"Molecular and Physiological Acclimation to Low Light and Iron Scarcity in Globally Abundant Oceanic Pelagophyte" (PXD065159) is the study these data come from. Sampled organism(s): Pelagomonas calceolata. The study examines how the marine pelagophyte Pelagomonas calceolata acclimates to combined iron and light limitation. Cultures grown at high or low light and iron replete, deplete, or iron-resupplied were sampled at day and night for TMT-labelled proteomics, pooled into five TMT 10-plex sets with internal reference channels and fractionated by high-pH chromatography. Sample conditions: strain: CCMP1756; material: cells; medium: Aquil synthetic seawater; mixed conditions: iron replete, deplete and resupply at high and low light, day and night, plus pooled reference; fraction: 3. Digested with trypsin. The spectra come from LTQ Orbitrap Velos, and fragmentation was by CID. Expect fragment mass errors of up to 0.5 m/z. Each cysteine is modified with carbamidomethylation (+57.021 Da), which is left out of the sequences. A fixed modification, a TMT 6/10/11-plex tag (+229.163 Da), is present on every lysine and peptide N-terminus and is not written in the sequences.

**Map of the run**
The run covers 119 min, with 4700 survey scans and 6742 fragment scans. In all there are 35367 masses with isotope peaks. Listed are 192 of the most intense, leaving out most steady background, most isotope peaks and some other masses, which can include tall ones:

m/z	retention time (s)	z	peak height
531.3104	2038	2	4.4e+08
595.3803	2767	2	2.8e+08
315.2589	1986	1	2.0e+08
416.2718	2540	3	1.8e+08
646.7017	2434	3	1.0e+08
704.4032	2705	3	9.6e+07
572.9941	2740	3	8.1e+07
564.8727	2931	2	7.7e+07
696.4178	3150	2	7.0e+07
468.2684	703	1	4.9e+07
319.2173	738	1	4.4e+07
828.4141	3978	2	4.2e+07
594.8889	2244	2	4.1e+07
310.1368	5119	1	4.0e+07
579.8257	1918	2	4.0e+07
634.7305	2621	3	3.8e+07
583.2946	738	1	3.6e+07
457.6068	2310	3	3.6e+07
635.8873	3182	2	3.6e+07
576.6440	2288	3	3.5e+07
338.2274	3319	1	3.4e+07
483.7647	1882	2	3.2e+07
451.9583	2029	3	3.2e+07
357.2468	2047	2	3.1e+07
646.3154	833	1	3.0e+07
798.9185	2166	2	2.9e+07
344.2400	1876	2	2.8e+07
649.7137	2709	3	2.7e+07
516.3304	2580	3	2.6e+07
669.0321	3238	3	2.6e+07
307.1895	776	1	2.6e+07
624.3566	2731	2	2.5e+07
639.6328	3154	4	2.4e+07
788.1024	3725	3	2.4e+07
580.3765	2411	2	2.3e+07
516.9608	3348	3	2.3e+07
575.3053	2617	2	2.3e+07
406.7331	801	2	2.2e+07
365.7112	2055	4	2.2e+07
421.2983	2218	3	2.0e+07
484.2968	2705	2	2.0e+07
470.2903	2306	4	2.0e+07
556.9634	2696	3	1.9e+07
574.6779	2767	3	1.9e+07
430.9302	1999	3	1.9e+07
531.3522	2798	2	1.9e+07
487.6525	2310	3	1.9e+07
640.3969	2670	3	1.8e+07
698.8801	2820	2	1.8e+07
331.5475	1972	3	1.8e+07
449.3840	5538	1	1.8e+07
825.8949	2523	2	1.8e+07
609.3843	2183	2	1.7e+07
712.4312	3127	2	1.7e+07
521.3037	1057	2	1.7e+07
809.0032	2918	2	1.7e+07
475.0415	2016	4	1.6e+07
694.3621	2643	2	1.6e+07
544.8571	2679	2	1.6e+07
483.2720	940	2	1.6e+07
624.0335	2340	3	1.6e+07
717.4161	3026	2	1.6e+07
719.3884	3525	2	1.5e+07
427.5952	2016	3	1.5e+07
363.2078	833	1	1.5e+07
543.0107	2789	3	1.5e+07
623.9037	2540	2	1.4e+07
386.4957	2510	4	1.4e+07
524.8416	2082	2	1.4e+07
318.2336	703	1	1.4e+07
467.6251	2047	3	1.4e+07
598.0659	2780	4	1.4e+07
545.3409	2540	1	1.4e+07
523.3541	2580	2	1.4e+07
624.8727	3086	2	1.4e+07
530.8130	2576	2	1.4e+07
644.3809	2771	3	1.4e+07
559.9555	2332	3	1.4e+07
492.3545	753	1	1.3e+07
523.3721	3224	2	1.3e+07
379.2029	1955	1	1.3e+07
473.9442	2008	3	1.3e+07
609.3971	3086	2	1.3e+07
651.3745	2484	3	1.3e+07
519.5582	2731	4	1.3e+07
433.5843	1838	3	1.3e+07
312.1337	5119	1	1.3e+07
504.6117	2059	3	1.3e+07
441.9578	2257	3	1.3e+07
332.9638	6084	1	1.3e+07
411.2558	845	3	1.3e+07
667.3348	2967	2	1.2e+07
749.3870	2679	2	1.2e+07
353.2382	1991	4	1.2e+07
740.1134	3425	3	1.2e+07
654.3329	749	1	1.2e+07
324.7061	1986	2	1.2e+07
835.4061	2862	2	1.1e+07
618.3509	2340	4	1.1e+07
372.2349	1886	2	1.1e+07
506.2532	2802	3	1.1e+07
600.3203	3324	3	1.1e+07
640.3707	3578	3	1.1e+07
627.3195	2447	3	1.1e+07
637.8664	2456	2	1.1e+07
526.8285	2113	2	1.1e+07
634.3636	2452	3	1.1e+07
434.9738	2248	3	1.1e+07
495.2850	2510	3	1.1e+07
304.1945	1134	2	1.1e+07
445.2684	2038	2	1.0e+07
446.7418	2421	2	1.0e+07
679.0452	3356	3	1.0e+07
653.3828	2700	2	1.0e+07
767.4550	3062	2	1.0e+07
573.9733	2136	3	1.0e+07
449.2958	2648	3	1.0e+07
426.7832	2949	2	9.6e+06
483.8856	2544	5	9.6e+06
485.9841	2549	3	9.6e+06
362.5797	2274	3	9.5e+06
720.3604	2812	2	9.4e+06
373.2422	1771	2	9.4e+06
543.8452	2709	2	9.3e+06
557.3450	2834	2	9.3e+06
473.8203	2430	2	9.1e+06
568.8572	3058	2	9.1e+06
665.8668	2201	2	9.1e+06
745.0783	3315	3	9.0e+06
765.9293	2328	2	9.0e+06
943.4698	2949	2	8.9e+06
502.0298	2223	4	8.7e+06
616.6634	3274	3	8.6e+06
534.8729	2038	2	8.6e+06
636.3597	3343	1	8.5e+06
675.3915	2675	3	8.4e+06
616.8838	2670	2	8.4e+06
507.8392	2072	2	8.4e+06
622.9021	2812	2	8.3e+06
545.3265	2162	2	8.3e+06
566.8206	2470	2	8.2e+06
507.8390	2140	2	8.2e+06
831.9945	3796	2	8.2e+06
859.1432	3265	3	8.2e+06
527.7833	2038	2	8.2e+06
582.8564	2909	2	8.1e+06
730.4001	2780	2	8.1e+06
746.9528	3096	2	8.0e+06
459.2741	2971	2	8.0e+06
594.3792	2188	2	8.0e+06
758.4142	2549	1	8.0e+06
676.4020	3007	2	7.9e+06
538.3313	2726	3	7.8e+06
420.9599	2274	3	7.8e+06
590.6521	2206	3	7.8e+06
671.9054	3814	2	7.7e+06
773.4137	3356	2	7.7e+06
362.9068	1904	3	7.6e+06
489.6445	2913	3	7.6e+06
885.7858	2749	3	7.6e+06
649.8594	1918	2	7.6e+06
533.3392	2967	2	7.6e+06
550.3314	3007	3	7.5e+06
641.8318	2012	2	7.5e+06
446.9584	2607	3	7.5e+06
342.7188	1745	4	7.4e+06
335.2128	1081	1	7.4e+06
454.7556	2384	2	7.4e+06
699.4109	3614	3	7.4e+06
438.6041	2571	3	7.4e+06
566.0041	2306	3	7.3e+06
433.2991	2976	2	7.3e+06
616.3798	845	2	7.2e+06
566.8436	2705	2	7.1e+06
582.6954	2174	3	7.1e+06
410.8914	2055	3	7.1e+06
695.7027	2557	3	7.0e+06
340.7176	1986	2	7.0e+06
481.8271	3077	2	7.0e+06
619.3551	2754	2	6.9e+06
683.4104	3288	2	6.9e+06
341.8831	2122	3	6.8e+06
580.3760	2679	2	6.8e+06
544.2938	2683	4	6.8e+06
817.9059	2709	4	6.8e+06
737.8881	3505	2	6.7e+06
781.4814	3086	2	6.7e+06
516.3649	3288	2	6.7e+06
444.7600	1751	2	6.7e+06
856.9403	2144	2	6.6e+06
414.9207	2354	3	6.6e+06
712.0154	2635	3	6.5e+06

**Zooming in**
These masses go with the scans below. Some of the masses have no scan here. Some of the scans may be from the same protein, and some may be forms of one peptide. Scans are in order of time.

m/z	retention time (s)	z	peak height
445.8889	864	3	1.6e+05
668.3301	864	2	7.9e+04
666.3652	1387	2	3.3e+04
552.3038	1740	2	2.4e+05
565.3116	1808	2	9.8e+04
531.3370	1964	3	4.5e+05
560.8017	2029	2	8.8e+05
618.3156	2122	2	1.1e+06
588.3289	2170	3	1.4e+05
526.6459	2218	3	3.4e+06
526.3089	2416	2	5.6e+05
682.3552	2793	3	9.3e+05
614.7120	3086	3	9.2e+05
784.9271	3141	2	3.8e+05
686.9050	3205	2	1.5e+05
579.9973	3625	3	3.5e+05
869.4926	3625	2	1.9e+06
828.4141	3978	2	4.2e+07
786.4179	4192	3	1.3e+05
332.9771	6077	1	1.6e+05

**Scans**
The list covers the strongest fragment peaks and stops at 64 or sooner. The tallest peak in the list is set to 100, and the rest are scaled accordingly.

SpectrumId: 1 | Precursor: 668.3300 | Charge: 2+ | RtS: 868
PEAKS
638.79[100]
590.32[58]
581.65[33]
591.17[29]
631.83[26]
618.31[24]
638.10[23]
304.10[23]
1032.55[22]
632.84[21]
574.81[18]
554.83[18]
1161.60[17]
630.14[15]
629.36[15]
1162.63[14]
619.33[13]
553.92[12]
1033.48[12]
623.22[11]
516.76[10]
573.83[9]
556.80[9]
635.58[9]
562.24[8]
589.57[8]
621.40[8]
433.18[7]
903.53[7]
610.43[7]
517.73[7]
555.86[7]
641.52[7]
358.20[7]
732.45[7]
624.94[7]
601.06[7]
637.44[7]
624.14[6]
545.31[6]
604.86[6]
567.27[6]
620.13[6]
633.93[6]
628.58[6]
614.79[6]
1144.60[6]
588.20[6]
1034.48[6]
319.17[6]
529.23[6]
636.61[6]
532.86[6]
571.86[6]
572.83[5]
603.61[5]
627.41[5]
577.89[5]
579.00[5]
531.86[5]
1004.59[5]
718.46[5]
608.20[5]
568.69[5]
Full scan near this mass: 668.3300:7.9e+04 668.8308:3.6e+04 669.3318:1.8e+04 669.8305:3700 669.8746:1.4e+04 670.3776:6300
Labelled peaks:
304.10	y2
358.20	b1
433.18	y3
516.76	b6^2
545.31	y4-NH3
562.24	y4
581.65	b7^2
590.32	a3
618.31	b3
619.33	b3 13C
718.46	y5
903.53	b5
1032.55	b6
1033.48	b6 13C
1144.60	b7-NH3
1161.60	b7
1162.63	b7 13C
Top hit: QMEREEER
Match confidence: 0.99

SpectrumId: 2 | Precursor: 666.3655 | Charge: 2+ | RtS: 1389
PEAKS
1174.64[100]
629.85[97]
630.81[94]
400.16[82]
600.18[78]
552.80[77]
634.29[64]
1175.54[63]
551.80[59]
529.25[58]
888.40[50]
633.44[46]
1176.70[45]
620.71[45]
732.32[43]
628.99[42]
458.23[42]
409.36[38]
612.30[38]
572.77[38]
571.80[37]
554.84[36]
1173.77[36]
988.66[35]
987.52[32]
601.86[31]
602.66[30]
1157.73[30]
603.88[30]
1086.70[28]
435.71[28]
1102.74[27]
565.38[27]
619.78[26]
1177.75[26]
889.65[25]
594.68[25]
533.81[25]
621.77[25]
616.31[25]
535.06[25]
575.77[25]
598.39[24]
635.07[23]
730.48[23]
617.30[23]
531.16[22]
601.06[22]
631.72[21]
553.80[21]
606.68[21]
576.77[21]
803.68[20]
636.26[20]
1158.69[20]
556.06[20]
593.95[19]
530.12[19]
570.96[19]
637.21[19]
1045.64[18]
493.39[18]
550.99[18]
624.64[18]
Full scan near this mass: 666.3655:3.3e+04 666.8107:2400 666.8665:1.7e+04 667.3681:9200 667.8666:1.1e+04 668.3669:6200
Labelled peaks:
458.23	b3
529.25	b4
530.12	b4 13C
598.39	b5-H2O
616.31	b5
730.48	b6
888.40	b8
987.52	b9
988.66	y10
1045.64	y11
1086.70	b10
1157.73	b11
1158.69	b11 13C
Top hit: GGNASNSAVVAR
Match confidence: 0.90

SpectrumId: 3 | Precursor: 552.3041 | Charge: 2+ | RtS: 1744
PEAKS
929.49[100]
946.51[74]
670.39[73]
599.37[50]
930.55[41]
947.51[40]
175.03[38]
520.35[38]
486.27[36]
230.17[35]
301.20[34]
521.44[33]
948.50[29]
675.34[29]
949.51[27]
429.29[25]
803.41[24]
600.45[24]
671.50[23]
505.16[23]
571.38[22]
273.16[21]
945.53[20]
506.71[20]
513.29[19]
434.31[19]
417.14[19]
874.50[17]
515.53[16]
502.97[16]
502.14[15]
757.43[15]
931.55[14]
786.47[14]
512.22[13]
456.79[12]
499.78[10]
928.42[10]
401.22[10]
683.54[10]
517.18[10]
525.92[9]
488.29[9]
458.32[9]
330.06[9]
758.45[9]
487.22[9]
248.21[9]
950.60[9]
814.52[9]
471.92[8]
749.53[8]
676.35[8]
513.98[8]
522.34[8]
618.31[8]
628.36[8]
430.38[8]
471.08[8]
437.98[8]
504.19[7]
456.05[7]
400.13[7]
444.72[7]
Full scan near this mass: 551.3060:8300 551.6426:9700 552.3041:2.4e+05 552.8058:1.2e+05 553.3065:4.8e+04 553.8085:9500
Labelled peaks:
175.03	y1
273.16	a1 or y2-NH3
301.20	b1
401.22	a2
417.14	y4-NH3
429.29	b2
430.38	b2 13C
434.31	y4
458.32	a3
486.27	b3
505.16	y5
571.38	a4
599.37	b4
600.45	b4 13C
618.31	y6
670.39	b5
671.50	b5 13C
675.34	y7
676.35	y7 13C
757.43	b6
758.45	b6 13C
786.47	a7 or y8-NH3
803.41	y8
814.52	b7
929.49	b8
930.55	b8 13C
Top hit: AQGLASGDR
Match confidence: 0.99

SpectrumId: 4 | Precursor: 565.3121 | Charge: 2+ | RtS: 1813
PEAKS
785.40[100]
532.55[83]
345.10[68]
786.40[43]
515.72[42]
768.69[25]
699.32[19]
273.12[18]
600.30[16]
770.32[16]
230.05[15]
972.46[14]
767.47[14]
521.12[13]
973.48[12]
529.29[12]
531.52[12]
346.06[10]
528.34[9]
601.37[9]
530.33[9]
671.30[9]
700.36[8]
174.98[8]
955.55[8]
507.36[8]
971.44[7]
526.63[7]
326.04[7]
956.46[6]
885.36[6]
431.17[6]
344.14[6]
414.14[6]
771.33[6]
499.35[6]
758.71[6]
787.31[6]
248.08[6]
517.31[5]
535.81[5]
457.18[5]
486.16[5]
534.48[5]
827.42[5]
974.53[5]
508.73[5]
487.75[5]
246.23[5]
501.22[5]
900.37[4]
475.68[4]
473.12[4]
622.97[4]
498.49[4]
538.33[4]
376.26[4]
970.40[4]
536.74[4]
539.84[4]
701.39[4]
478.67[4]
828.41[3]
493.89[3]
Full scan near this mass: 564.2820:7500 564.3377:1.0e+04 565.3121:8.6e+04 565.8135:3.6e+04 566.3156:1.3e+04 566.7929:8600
Labelled peaks:
174.98	y1
345.10	b1
431.17	y4
501.22	a3
529.29	b3
530.33	y5
600.30	b4
601.37	y6
671.30	y7-NH3
699.32	b5
700.36	b5 13C
767.47	y8-H2O
770.32	b6
771.33	b6 13C
785.40	y8
786.40	y8 13C
827.42	b7
955.55	b8
Top hit: DPSAVAGQR
Match confidence: 0.99

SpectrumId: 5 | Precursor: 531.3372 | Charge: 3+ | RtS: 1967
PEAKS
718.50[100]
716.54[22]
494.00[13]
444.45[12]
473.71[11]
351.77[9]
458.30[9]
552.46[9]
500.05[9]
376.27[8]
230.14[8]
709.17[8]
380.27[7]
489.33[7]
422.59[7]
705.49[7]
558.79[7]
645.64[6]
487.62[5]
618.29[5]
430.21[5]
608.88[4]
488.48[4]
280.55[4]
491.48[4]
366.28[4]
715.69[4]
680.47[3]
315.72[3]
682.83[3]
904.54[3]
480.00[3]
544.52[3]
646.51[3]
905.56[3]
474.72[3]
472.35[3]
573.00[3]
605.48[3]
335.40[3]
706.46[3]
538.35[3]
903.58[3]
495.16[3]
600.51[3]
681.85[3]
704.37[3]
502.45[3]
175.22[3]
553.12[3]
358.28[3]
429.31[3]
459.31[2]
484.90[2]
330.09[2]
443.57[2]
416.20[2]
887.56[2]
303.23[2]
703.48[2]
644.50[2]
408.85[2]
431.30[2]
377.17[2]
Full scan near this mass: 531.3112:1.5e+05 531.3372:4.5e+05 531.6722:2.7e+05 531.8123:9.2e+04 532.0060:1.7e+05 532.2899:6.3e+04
Labelled peaks:
376.27	y1
377.17	y1 13C
444.45	b4^2
489.33	y2
552.46	b6^2
618.29	y3
705.49	y4
706.46	y4 13C
887.56	b4
Top hit: KATQSEIK
Match confidence: 0.99

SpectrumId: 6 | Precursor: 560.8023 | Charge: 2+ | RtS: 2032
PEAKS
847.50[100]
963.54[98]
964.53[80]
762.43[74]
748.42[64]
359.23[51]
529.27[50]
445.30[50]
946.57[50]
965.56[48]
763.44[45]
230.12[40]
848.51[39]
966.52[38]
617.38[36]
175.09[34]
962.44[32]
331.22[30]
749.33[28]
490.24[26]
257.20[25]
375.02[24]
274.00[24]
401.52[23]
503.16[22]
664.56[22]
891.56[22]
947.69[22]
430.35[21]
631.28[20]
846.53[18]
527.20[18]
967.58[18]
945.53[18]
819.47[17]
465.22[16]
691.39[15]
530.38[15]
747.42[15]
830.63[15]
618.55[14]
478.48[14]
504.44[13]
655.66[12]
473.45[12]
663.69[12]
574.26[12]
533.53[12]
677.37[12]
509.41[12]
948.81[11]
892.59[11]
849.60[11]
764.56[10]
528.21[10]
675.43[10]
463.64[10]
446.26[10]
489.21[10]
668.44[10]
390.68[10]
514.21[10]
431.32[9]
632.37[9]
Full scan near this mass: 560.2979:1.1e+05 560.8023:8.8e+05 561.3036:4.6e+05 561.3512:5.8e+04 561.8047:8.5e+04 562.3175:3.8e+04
Labelled peaks:
175.09	y1
257.20	y2-NH3
331.22	a1
359.23	b1
430.35	y4
490.24	b2
631.28	y6
632.37	y6 13C
691.39	b4
748.42	b5
749.33	b5 13C
762.43	y7
763.44	y7 13C
847.50	b6
848.51	b6 13C
946.57	b7
947.69	b7 13C
Top hit: EMSNGVVR
Match confidence: 0.80

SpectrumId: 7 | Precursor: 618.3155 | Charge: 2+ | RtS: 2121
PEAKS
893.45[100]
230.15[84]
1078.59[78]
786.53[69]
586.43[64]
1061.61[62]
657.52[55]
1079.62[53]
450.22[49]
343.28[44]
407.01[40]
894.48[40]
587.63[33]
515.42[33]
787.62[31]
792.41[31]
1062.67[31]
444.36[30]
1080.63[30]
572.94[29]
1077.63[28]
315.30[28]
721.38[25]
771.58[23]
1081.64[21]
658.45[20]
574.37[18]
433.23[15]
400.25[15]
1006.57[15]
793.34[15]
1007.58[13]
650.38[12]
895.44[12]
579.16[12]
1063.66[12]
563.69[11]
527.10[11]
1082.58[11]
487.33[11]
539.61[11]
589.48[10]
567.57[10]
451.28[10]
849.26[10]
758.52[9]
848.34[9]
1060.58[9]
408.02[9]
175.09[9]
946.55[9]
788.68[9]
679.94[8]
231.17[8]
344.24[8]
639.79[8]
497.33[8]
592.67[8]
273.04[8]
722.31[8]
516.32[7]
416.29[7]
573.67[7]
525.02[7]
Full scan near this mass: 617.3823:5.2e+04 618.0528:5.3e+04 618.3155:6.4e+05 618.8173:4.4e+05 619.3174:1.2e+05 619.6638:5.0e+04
Labelled peaks:
175.09	y1
273.04	y2-NH3
315.30	a1
343.28	b1
416.29	a2
433.23	y3-NH3
444.36	b2
450.22	y3
451.28	y3 13C
487.33	a3
497.33	b3-H2O
515.42	b3
516.32	b3 13C
579.16	y4
586.43	b4
650.38	y5
657.52	b5
658.45	b5 13C
721.38	y6
722.31	y6 13C
758.52	a6
786.53	b6
787.62	b6 13C
792.41	y7
793.34	y7 13C
893.45	y8
894.48	y8 13C
946.55	b7
1061.61	b8
1062.67	b8 13C
Top hit: ITAAAECDR
Match confidence: 0.99

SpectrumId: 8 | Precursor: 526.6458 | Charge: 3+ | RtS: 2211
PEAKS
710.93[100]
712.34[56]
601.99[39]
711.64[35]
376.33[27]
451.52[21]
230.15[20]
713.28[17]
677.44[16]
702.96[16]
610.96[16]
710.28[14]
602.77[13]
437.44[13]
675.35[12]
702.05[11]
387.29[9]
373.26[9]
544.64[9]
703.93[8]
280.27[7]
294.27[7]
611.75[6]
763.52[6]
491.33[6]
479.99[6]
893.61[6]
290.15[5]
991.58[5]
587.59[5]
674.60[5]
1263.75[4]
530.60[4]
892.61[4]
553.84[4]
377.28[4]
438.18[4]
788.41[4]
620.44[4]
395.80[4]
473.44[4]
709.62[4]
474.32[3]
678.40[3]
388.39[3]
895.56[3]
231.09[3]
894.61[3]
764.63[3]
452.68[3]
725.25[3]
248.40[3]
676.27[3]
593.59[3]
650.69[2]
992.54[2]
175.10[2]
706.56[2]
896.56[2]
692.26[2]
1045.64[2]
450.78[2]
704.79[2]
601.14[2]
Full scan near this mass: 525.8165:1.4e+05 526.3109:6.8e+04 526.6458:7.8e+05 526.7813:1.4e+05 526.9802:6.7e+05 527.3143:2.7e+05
Labelled peaks:
294.27	b1^2
376.33	y1
377.28	y1 13C
387.29	b2^2
451.52	b3^2
479.99	b4^2
491.33	y2
544.64	b5^2
587.59	b1
601.99	b6^2
620.44	y3
677.44	y4
678.40	y4 13C
991.58	y6
992.54	y6 13C
Top hit: KWQGEDK
Match confidence: 0.99

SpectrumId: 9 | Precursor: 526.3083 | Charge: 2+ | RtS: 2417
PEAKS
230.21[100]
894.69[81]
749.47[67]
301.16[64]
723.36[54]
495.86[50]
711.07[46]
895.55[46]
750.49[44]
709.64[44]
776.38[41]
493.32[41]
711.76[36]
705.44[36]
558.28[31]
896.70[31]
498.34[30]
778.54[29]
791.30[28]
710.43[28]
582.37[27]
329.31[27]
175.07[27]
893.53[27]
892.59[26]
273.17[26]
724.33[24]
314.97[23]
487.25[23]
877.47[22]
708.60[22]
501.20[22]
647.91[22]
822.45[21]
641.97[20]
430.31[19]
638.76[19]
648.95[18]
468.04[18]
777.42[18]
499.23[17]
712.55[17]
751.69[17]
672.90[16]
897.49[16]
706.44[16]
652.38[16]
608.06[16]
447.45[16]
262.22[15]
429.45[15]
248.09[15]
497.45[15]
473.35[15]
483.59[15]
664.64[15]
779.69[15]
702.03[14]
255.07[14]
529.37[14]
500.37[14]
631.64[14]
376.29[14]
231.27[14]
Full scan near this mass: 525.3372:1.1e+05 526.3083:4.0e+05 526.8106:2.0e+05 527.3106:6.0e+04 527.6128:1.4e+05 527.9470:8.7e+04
Labelled peaks:
175.07	y1
301.16	a1
473.35	a3
501.20	b3
558.28	b4
652.38	y6
705.44	b5
706.44	b5 13C
723.36	y7
724.33	y7 13C
776.38	b6
777.42	b6 13C
877.47	b7
Top hit: VATGFATR
Match confidence: 0.90

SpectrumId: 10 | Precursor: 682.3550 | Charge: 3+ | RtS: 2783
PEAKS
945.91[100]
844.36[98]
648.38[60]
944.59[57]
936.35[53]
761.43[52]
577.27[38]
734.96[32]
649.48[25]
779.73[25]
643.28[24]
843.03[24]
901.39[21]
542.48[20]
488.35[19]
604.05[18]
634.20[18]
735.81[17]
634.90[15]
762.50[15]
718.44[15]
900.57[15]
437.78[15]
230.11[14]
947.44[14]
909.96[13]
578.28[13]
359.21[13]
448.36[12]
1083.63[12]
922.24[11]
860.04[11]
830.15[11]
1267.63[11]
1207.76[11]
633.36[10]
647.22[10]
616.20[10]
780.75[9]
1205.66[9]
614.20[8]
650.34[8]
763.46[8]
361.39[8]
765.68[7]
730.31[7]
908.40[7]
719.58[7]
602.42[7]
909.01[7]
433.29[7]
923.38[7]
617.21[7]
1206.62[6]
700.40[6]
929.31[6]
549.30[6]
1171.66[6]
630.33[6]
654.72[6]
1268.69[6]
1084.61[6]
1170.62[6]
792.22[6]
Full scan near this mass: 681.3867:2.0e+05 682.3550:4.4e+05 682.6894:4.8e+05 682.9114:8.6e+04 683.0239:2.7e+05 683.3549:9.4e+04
Labelled peaks:
359.21	y3
361.39	b1
437.78	y7^2
448.36	b2
488.35	y4
549.30	a3
577.27	b3
578.28	b3 13C
630.33	b4-H2O
643.28	y11^2
648.38	b4
649.48	b4 13C
700.40	y6-H2O
718.44	y6
719.58	y6 13C
734.96	y13^2
761.43	b5
762.50	b5 13C
779.73	b12^2
843.03	y15^2
844.36	b13^2
900.57	b14^2
936.35	b15^2
1083.63	y9-NH3
1084.61	y9-NH3 13C
1170.62	y10-NH3
1171.66	b9
Top hit: MSEAIPSPERTEELAR
Match confidence: 0.99

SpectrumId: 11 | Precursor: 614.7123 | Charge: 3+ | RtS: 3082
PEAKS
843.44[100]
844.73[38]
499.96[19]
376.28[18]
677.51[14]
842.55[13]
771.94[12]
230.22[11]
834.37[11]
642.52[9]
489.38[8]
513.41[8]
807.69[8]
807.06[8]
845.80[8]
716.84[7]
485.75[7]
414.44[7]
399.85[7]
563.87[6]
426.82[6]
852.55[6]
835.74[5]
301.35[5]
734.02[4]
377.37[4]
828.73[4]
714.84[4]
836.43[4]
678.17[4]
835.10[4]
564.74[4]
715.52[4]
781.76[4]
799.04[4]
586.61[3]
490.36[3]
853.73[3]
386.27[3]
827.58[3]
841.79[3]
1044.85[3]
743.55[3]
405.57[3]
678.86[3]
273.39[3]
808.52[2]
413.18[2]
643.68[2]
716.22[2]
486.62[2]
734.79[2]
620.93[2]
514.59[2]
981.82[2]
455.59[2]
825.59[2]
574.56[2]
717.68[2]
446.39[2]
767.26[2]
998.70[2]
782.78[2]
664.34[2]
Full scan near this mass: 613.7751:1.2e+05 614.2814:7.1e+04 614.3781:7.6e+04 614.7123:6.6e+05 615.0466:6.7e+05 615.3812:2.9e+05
Labelled peaks:
273.39	a1
301.35	b1
376.28	y1
377.37	y1 13C
414.44	b2
489.38	y2
490.36	y2 13C
499.96	b7^2
513.41	b3
514.59	b3 13C
642.52	b4
643.68	b4 13C
677.51	b10^2
734.02	b11^2
771.94	y11^2
844.73	y5
845.80	y5 13C
998.70	b7
1044.85	y7
Top hit: AIVERAEQLNIK
Match confidence: 0.99

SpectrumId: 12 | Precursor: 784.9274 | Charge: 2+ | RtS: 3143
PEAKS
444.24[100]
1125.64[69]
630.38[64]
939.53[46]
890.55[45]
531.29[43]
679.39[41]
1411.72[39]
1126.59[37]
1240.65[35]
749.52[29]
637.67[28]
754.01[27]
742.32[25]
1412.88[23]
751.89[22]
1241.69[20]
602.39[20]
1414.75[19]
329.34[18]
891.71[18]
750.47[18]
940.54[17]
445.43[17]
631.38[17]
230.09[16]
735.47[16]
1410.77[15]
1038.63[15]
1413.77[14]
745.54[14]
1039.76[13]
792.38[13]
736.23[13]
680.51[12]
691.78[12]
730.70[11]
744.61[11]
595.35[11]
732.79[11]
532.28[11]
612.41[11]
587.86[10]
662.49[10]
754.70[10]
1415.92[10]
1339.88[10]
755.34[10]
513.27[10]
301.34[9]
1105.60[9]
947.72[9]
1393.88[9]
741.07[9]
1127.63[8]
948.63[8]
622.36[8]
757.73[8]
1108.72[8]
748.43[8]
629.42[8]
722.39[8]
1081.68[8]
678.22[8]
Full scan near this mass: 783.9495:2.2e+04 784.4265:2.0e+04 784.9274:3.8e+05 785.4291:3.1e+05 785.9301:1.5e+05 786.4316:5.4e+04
Labelled peaks:
301.34	a1
329.34	b1
444.24	b2
445.43	b2 13C
513.27	b3-H2O
531.29	b3
532.28	b3 13C
602.39	a4
612.41	b4-H2O
622.36	y6
630.38	b4
631.38	b4 13C
679.39	y7
680.51	y7 13C
749.52	a5
792.38	y8
890.55	b6
891.71	b6 13C
939.53	y9
940.54	y9 13C
1038.63	y10
1105.60	b9
1108.72	y11-NH3
1125.64	y11
1126.59	y11 13C
1240.65	y12
1241.69	y12 13C
Top hit: VDSVFIGGTTSTR
Match confidence: 0.99

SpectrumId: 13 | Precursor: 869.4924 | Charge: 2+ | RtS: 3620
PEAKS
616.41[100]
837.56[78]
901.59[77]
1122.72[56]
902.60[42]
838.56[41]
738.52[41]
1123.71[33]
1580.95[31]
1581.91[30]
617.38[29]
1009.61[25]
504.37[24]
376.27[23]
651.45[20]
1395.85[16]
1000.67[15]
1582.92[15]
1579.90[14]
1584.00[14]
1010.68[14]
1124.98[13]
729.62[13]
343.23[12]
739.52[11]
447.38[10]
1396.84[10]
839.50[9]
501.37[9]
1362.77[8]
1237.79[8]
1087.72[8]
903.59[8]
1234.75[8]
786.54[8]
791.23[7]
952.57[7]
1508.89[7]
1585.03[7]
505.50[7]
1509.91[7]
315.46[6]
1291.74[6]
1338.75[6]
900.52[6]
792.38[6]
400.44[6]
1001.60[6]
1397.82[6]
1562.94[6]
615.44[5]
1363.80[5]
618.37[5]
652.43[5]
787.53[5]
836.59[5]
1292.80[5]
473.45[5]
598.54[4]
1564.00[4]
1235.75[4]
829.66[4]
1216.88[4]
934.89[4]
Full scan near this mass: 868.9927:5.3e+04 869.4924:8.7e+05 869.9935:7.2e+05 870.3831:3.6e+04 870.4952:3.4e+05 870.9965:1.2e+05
Labelled peaks:
315.46	a1
343.23	b1
376.27	y1
400.44	b2
447.38	y2
473.45	a3
501.37	b3
504.37	y3
598.54	b4-H2O
616.41	b4
617.38	b4 13C
651.45	y4
652.43	y4 13C
729.62	b5
738.52	y5
739.52	y5 13C
786.54	b6
787.53	b6 13C
837.56	y6
838.56	y6 13C
901.59	b7
902.60	b7 13C
952.57	y7
1000.67	b8
1001.60	b8 13C
1009.61	y8
1010.68	y8 13C
1087.72	b9
1122.72	y9
1123.71	y9 13C
1234.75	b10
1235.75	b10 13C
1237.79	y10
1291.74	b11
1292.80	b11 13C
1338.75	y11
1362.77	b12
1363.80	b12 13C
1395.85	y12
1396.84	y12 13C
Top hit: LGTDLGDVSFGAK
Match confidence: 0.99

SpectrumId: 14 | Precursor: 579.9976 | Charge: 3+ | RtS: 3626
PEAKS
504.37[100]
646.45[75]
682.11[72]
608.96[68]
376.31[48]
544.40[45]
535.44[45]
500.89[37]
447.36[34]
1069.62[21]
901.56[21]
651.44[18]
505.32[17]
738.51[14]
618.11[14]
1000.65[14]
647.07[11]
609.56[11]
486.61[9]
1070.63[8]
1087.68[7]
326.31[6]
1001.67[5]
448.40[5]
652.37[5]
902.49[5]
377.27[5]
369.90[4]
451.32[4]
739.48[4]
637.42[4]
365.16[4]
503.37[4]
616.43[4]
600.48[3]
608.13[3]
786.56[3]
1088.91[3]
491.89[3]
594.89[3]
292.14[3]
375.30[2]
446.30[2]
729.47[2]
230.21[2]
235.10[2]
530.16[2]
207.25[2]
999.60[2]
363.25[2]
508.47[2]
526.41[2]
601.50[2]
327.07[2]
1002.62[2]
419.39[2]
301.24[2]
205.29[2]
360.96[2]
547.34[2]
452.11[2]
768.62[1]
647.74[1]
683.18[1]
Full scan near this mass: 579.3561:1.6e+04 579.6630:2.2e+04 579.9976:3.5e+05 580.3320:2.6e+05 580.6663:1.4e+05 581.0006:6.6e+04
Same neutral mass as scan 13, at another charge and at about the same time. The peaks in common include scan 13's b7, b8, b9, y1, y2, y3, y4 and y5.
Labelled peaks:
326.31	y4^2
369.90	y5^2
376.31	y1
377.27	y1 13C
447.36	y2
448.40	y2 13C
451.32	b7^2
491.89	b8-H2O^2
500.89	b8^2
504.37	y3
535.44	b9-H2O^2
544.40	b9^2
608.96	b10-H2O^2
616.43	b4
618.11	b10^2
637.42	b11-H2O^2
646.45	b11^2
651.44	y4
652.37	y4 13C
682.11	b12^2
729.47	b5
738.51	y5
739.48	y5 13C
786.56	b6
901.56	b7
902.49	b7 13C
1000.65	b8
1001.67	b8 13C
1069.62	b9-H2O
1070.63	b9-H2O 13C
1087.68	b9
Top hit: LGTDLGDVSFGAK
Match confidence: 0.99

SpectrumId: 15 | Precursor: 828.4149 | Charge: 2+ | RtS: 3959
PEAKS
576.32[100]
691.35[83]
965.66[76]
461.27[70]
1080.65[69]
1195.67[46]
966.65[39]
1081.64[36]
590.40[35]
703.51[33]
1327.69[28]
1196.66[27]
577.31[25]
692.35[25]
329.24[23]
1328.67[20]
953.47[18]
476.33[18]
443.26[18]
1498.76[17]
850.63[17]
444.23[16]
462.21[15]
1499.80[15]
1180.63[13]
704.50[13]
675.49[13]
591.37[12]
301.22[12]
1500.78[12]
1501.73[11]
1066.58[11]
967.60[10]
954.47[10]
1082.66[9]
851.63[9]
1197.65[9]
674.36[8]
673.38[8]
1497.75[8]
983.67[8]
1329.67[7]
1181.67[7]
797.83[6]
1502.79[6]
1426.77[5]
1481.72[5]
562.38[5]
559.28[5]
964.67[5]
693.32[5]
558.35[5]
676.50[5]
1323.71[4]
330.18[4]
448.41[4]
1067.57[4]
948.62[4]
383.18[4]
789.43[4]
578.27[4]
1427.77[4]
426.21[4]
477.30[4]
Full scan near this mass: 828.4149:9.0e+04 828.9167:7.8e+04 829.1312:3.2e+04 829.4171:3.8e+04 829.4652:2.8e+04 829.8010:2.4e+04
Labelled peaks:
301.22	a1
329.24	b1
443.26	y4-H2O
448.41	a2
461.27	y4
462.21	y4 13C
476.33	b2
558.35	y5-H2O
559.28	y5-NH3
562.38	a3
576.32	y5
577.31	y5 13C
590.40	b3
591.37	b3 13C
673.38	y6-H2O
674.36	y6-NH3
675.49	a4
691.35	y6
692.35	y6 13C
703.51	b4
704.50	b4 13C
789.43	y7-NH3
850.63	b5
851.63	b5 13C
948.62	b6-NH3
953.47	y8
954.47	y8 13C
965.66	b6
966.65	b6 13C
1066.58	y9
1067.57	y9 13C
1080.65	b7
1081.64	b7 13C
1180.63	y10
1181.67	y10 13C
1195.67	b8
1196.66	b8 13C
1323.71	b9
1327.69	y11
1328.67	y11 13C
1481.72	b11
Top hit: VFNLFDDDQTGR
Match confidence: 0.99

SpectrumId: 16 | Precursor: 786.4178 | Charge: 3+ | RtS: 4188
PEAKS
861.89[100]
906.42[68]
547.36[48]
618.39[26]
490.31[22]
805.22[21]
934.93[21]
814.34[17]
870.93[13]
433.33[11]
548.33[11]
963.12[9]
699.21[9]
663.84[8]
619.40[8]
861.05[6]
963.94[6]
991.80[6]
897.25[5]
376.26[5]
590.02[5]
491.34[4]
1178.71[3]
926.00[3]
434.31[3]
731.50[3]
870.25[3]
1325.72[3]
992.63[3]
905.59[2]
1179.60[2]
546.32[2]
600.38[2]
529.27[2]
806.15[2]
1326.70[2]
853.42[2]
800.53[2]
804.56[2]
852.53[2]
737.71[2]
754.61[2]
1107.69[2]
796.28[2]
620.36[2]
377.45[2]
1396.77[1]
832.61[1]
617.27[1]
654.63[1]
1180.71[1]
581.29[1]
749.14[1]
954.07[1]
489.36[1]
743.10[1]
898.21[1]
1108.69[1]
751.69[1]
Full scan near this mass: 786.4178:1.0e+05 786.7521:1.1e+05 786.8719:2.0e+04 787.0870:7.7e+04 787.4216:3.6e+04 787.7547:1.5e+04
Labelled peaks:
376.26	y1
377.45	y1 13C
433.33	y2
434.31	y2 13C
490.31	y3 or b2
529.27	y4-H2O
547.36	y4
548.33	y4 13C
590.02	b10^2
600.38	y5-H2O
618.39	y5
619.40	b3
620.36	b3 13C
699.21	b12^2
731.50	y6
805.22	b14-H2O^2
814.34	b14^2
861.05	y17-H2O^2
861.89	b15-H2O^2 or b15-NH3^2
870.93	b15^2
906.42	b16^2
934.93	y18^2 or b17^2
963.12	b18^2
991.80	b19^2
1178.71	b10
1325.72	b11
1326.70	b11 13C
Top hit: FLESSGGAEAFAETLAGGGK
Match confidence: 0.99

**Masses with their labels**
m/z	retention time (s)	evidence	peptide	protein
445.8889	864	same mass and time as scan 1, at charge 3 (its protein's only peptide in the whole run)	QMEREEER	WW domain-containing protein (A0A8J2X074) (rests on one peptide)
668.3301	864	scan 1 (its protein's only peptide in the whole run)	QMEREEER	WW domain-containing protein (A0A8J2X074) (rests on one peptide)
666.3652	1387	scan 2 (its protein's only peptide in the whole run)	GGNASNSAVVAR	Carbohydrate kinase PfkB domain-containing protein (A0A7S4A661) (rests on one peptide)
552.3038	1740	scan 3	AQGLASGDR	Uncharacterized protein (A0A8J2WZ15)
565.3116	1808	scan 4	DPSAVAGQR	Uncharacterized protein (A0A8J2WZ15)
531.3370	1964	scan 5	KATQSEIK	J domain-containing protein (A0A8J2SVN3)
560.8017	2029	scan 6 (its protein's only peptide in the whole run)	EMSNGVVR (uncertain)	Uncharacterized protein (A0A8J2SCJ7), if the peptide is right (rests on one peptide)
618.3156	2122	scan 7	ITAAAECDR	Gfo/Idh/MocA-like oxidoreductase N-terminal domain-containing protein (A0A7S4A445)
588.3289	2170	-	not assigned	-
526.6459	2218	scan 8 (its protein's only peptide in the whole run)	KWQGEDK	Plastid light harvesting protein (A0A7S3ZVJ4) (rests on one peptide)
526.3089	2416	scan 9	VATGFATR	Uncharacterized protein (A0A8J2WZ15)
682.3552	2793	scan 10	MSEAIPSPERTEELAR	Uncharacterized protein (A0A7S3ZQA9)
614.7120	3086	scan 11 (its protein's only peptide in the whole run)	AIVERAEQLNIK	60S ribosomal protein L32 (A0A8J2SJ03) (rests on one peptide)
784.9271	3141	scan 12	VDSVFIGGTTSTR	Gfo/Idh/MocA-like oxidoreductase N-terminal domain-containing protein (A0A7S4A445)
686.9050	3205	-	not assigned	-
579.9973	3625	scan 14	LGTDLGDVSFGAK	Uncharacterized protein (A0A7S3ZQA9)
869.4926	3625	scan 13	LGTDLGDVSFGAK	Uncharacterized protein (A0A7S3ZQA9)
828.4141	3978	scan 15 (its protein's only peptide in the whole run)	VFNLFDDDQTGR	EF-hand domain-containing protein (A0A6S8W940) (rests on one peptide)
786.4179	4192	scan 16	FLESSGGAEAFAETLAGGGK	Uncharacterized protein (A0A7S3ZQA9)
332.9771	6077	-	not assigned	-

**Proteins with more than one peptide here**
- Scans 3, 4 and 9: 3 peptides of Uncharacterized protein (PECAL_4P04370, A0A8J2WZ15). These scans cover residues 508-516, 1421-1428 and 1517-1525 of its 1558 residues.
- Scans 7 and 12: 2 peptides of Gfo/Idh/MocA-like oxidoreductase N-terminal domain-containing protein (PCAL00307_LOCUS18452, A0A7S4A445). These scans cover residues 43-51 and 85-97 of its 408 residues.
- Scans 10, 13, 14 and 16: 3 peptides of Uncharacterized protein (PCAL00307_LOCUS5797, A0A7S3ZQA9). These scans cover residues 471-490, 584-599 and 853-865 of its 1038 residues.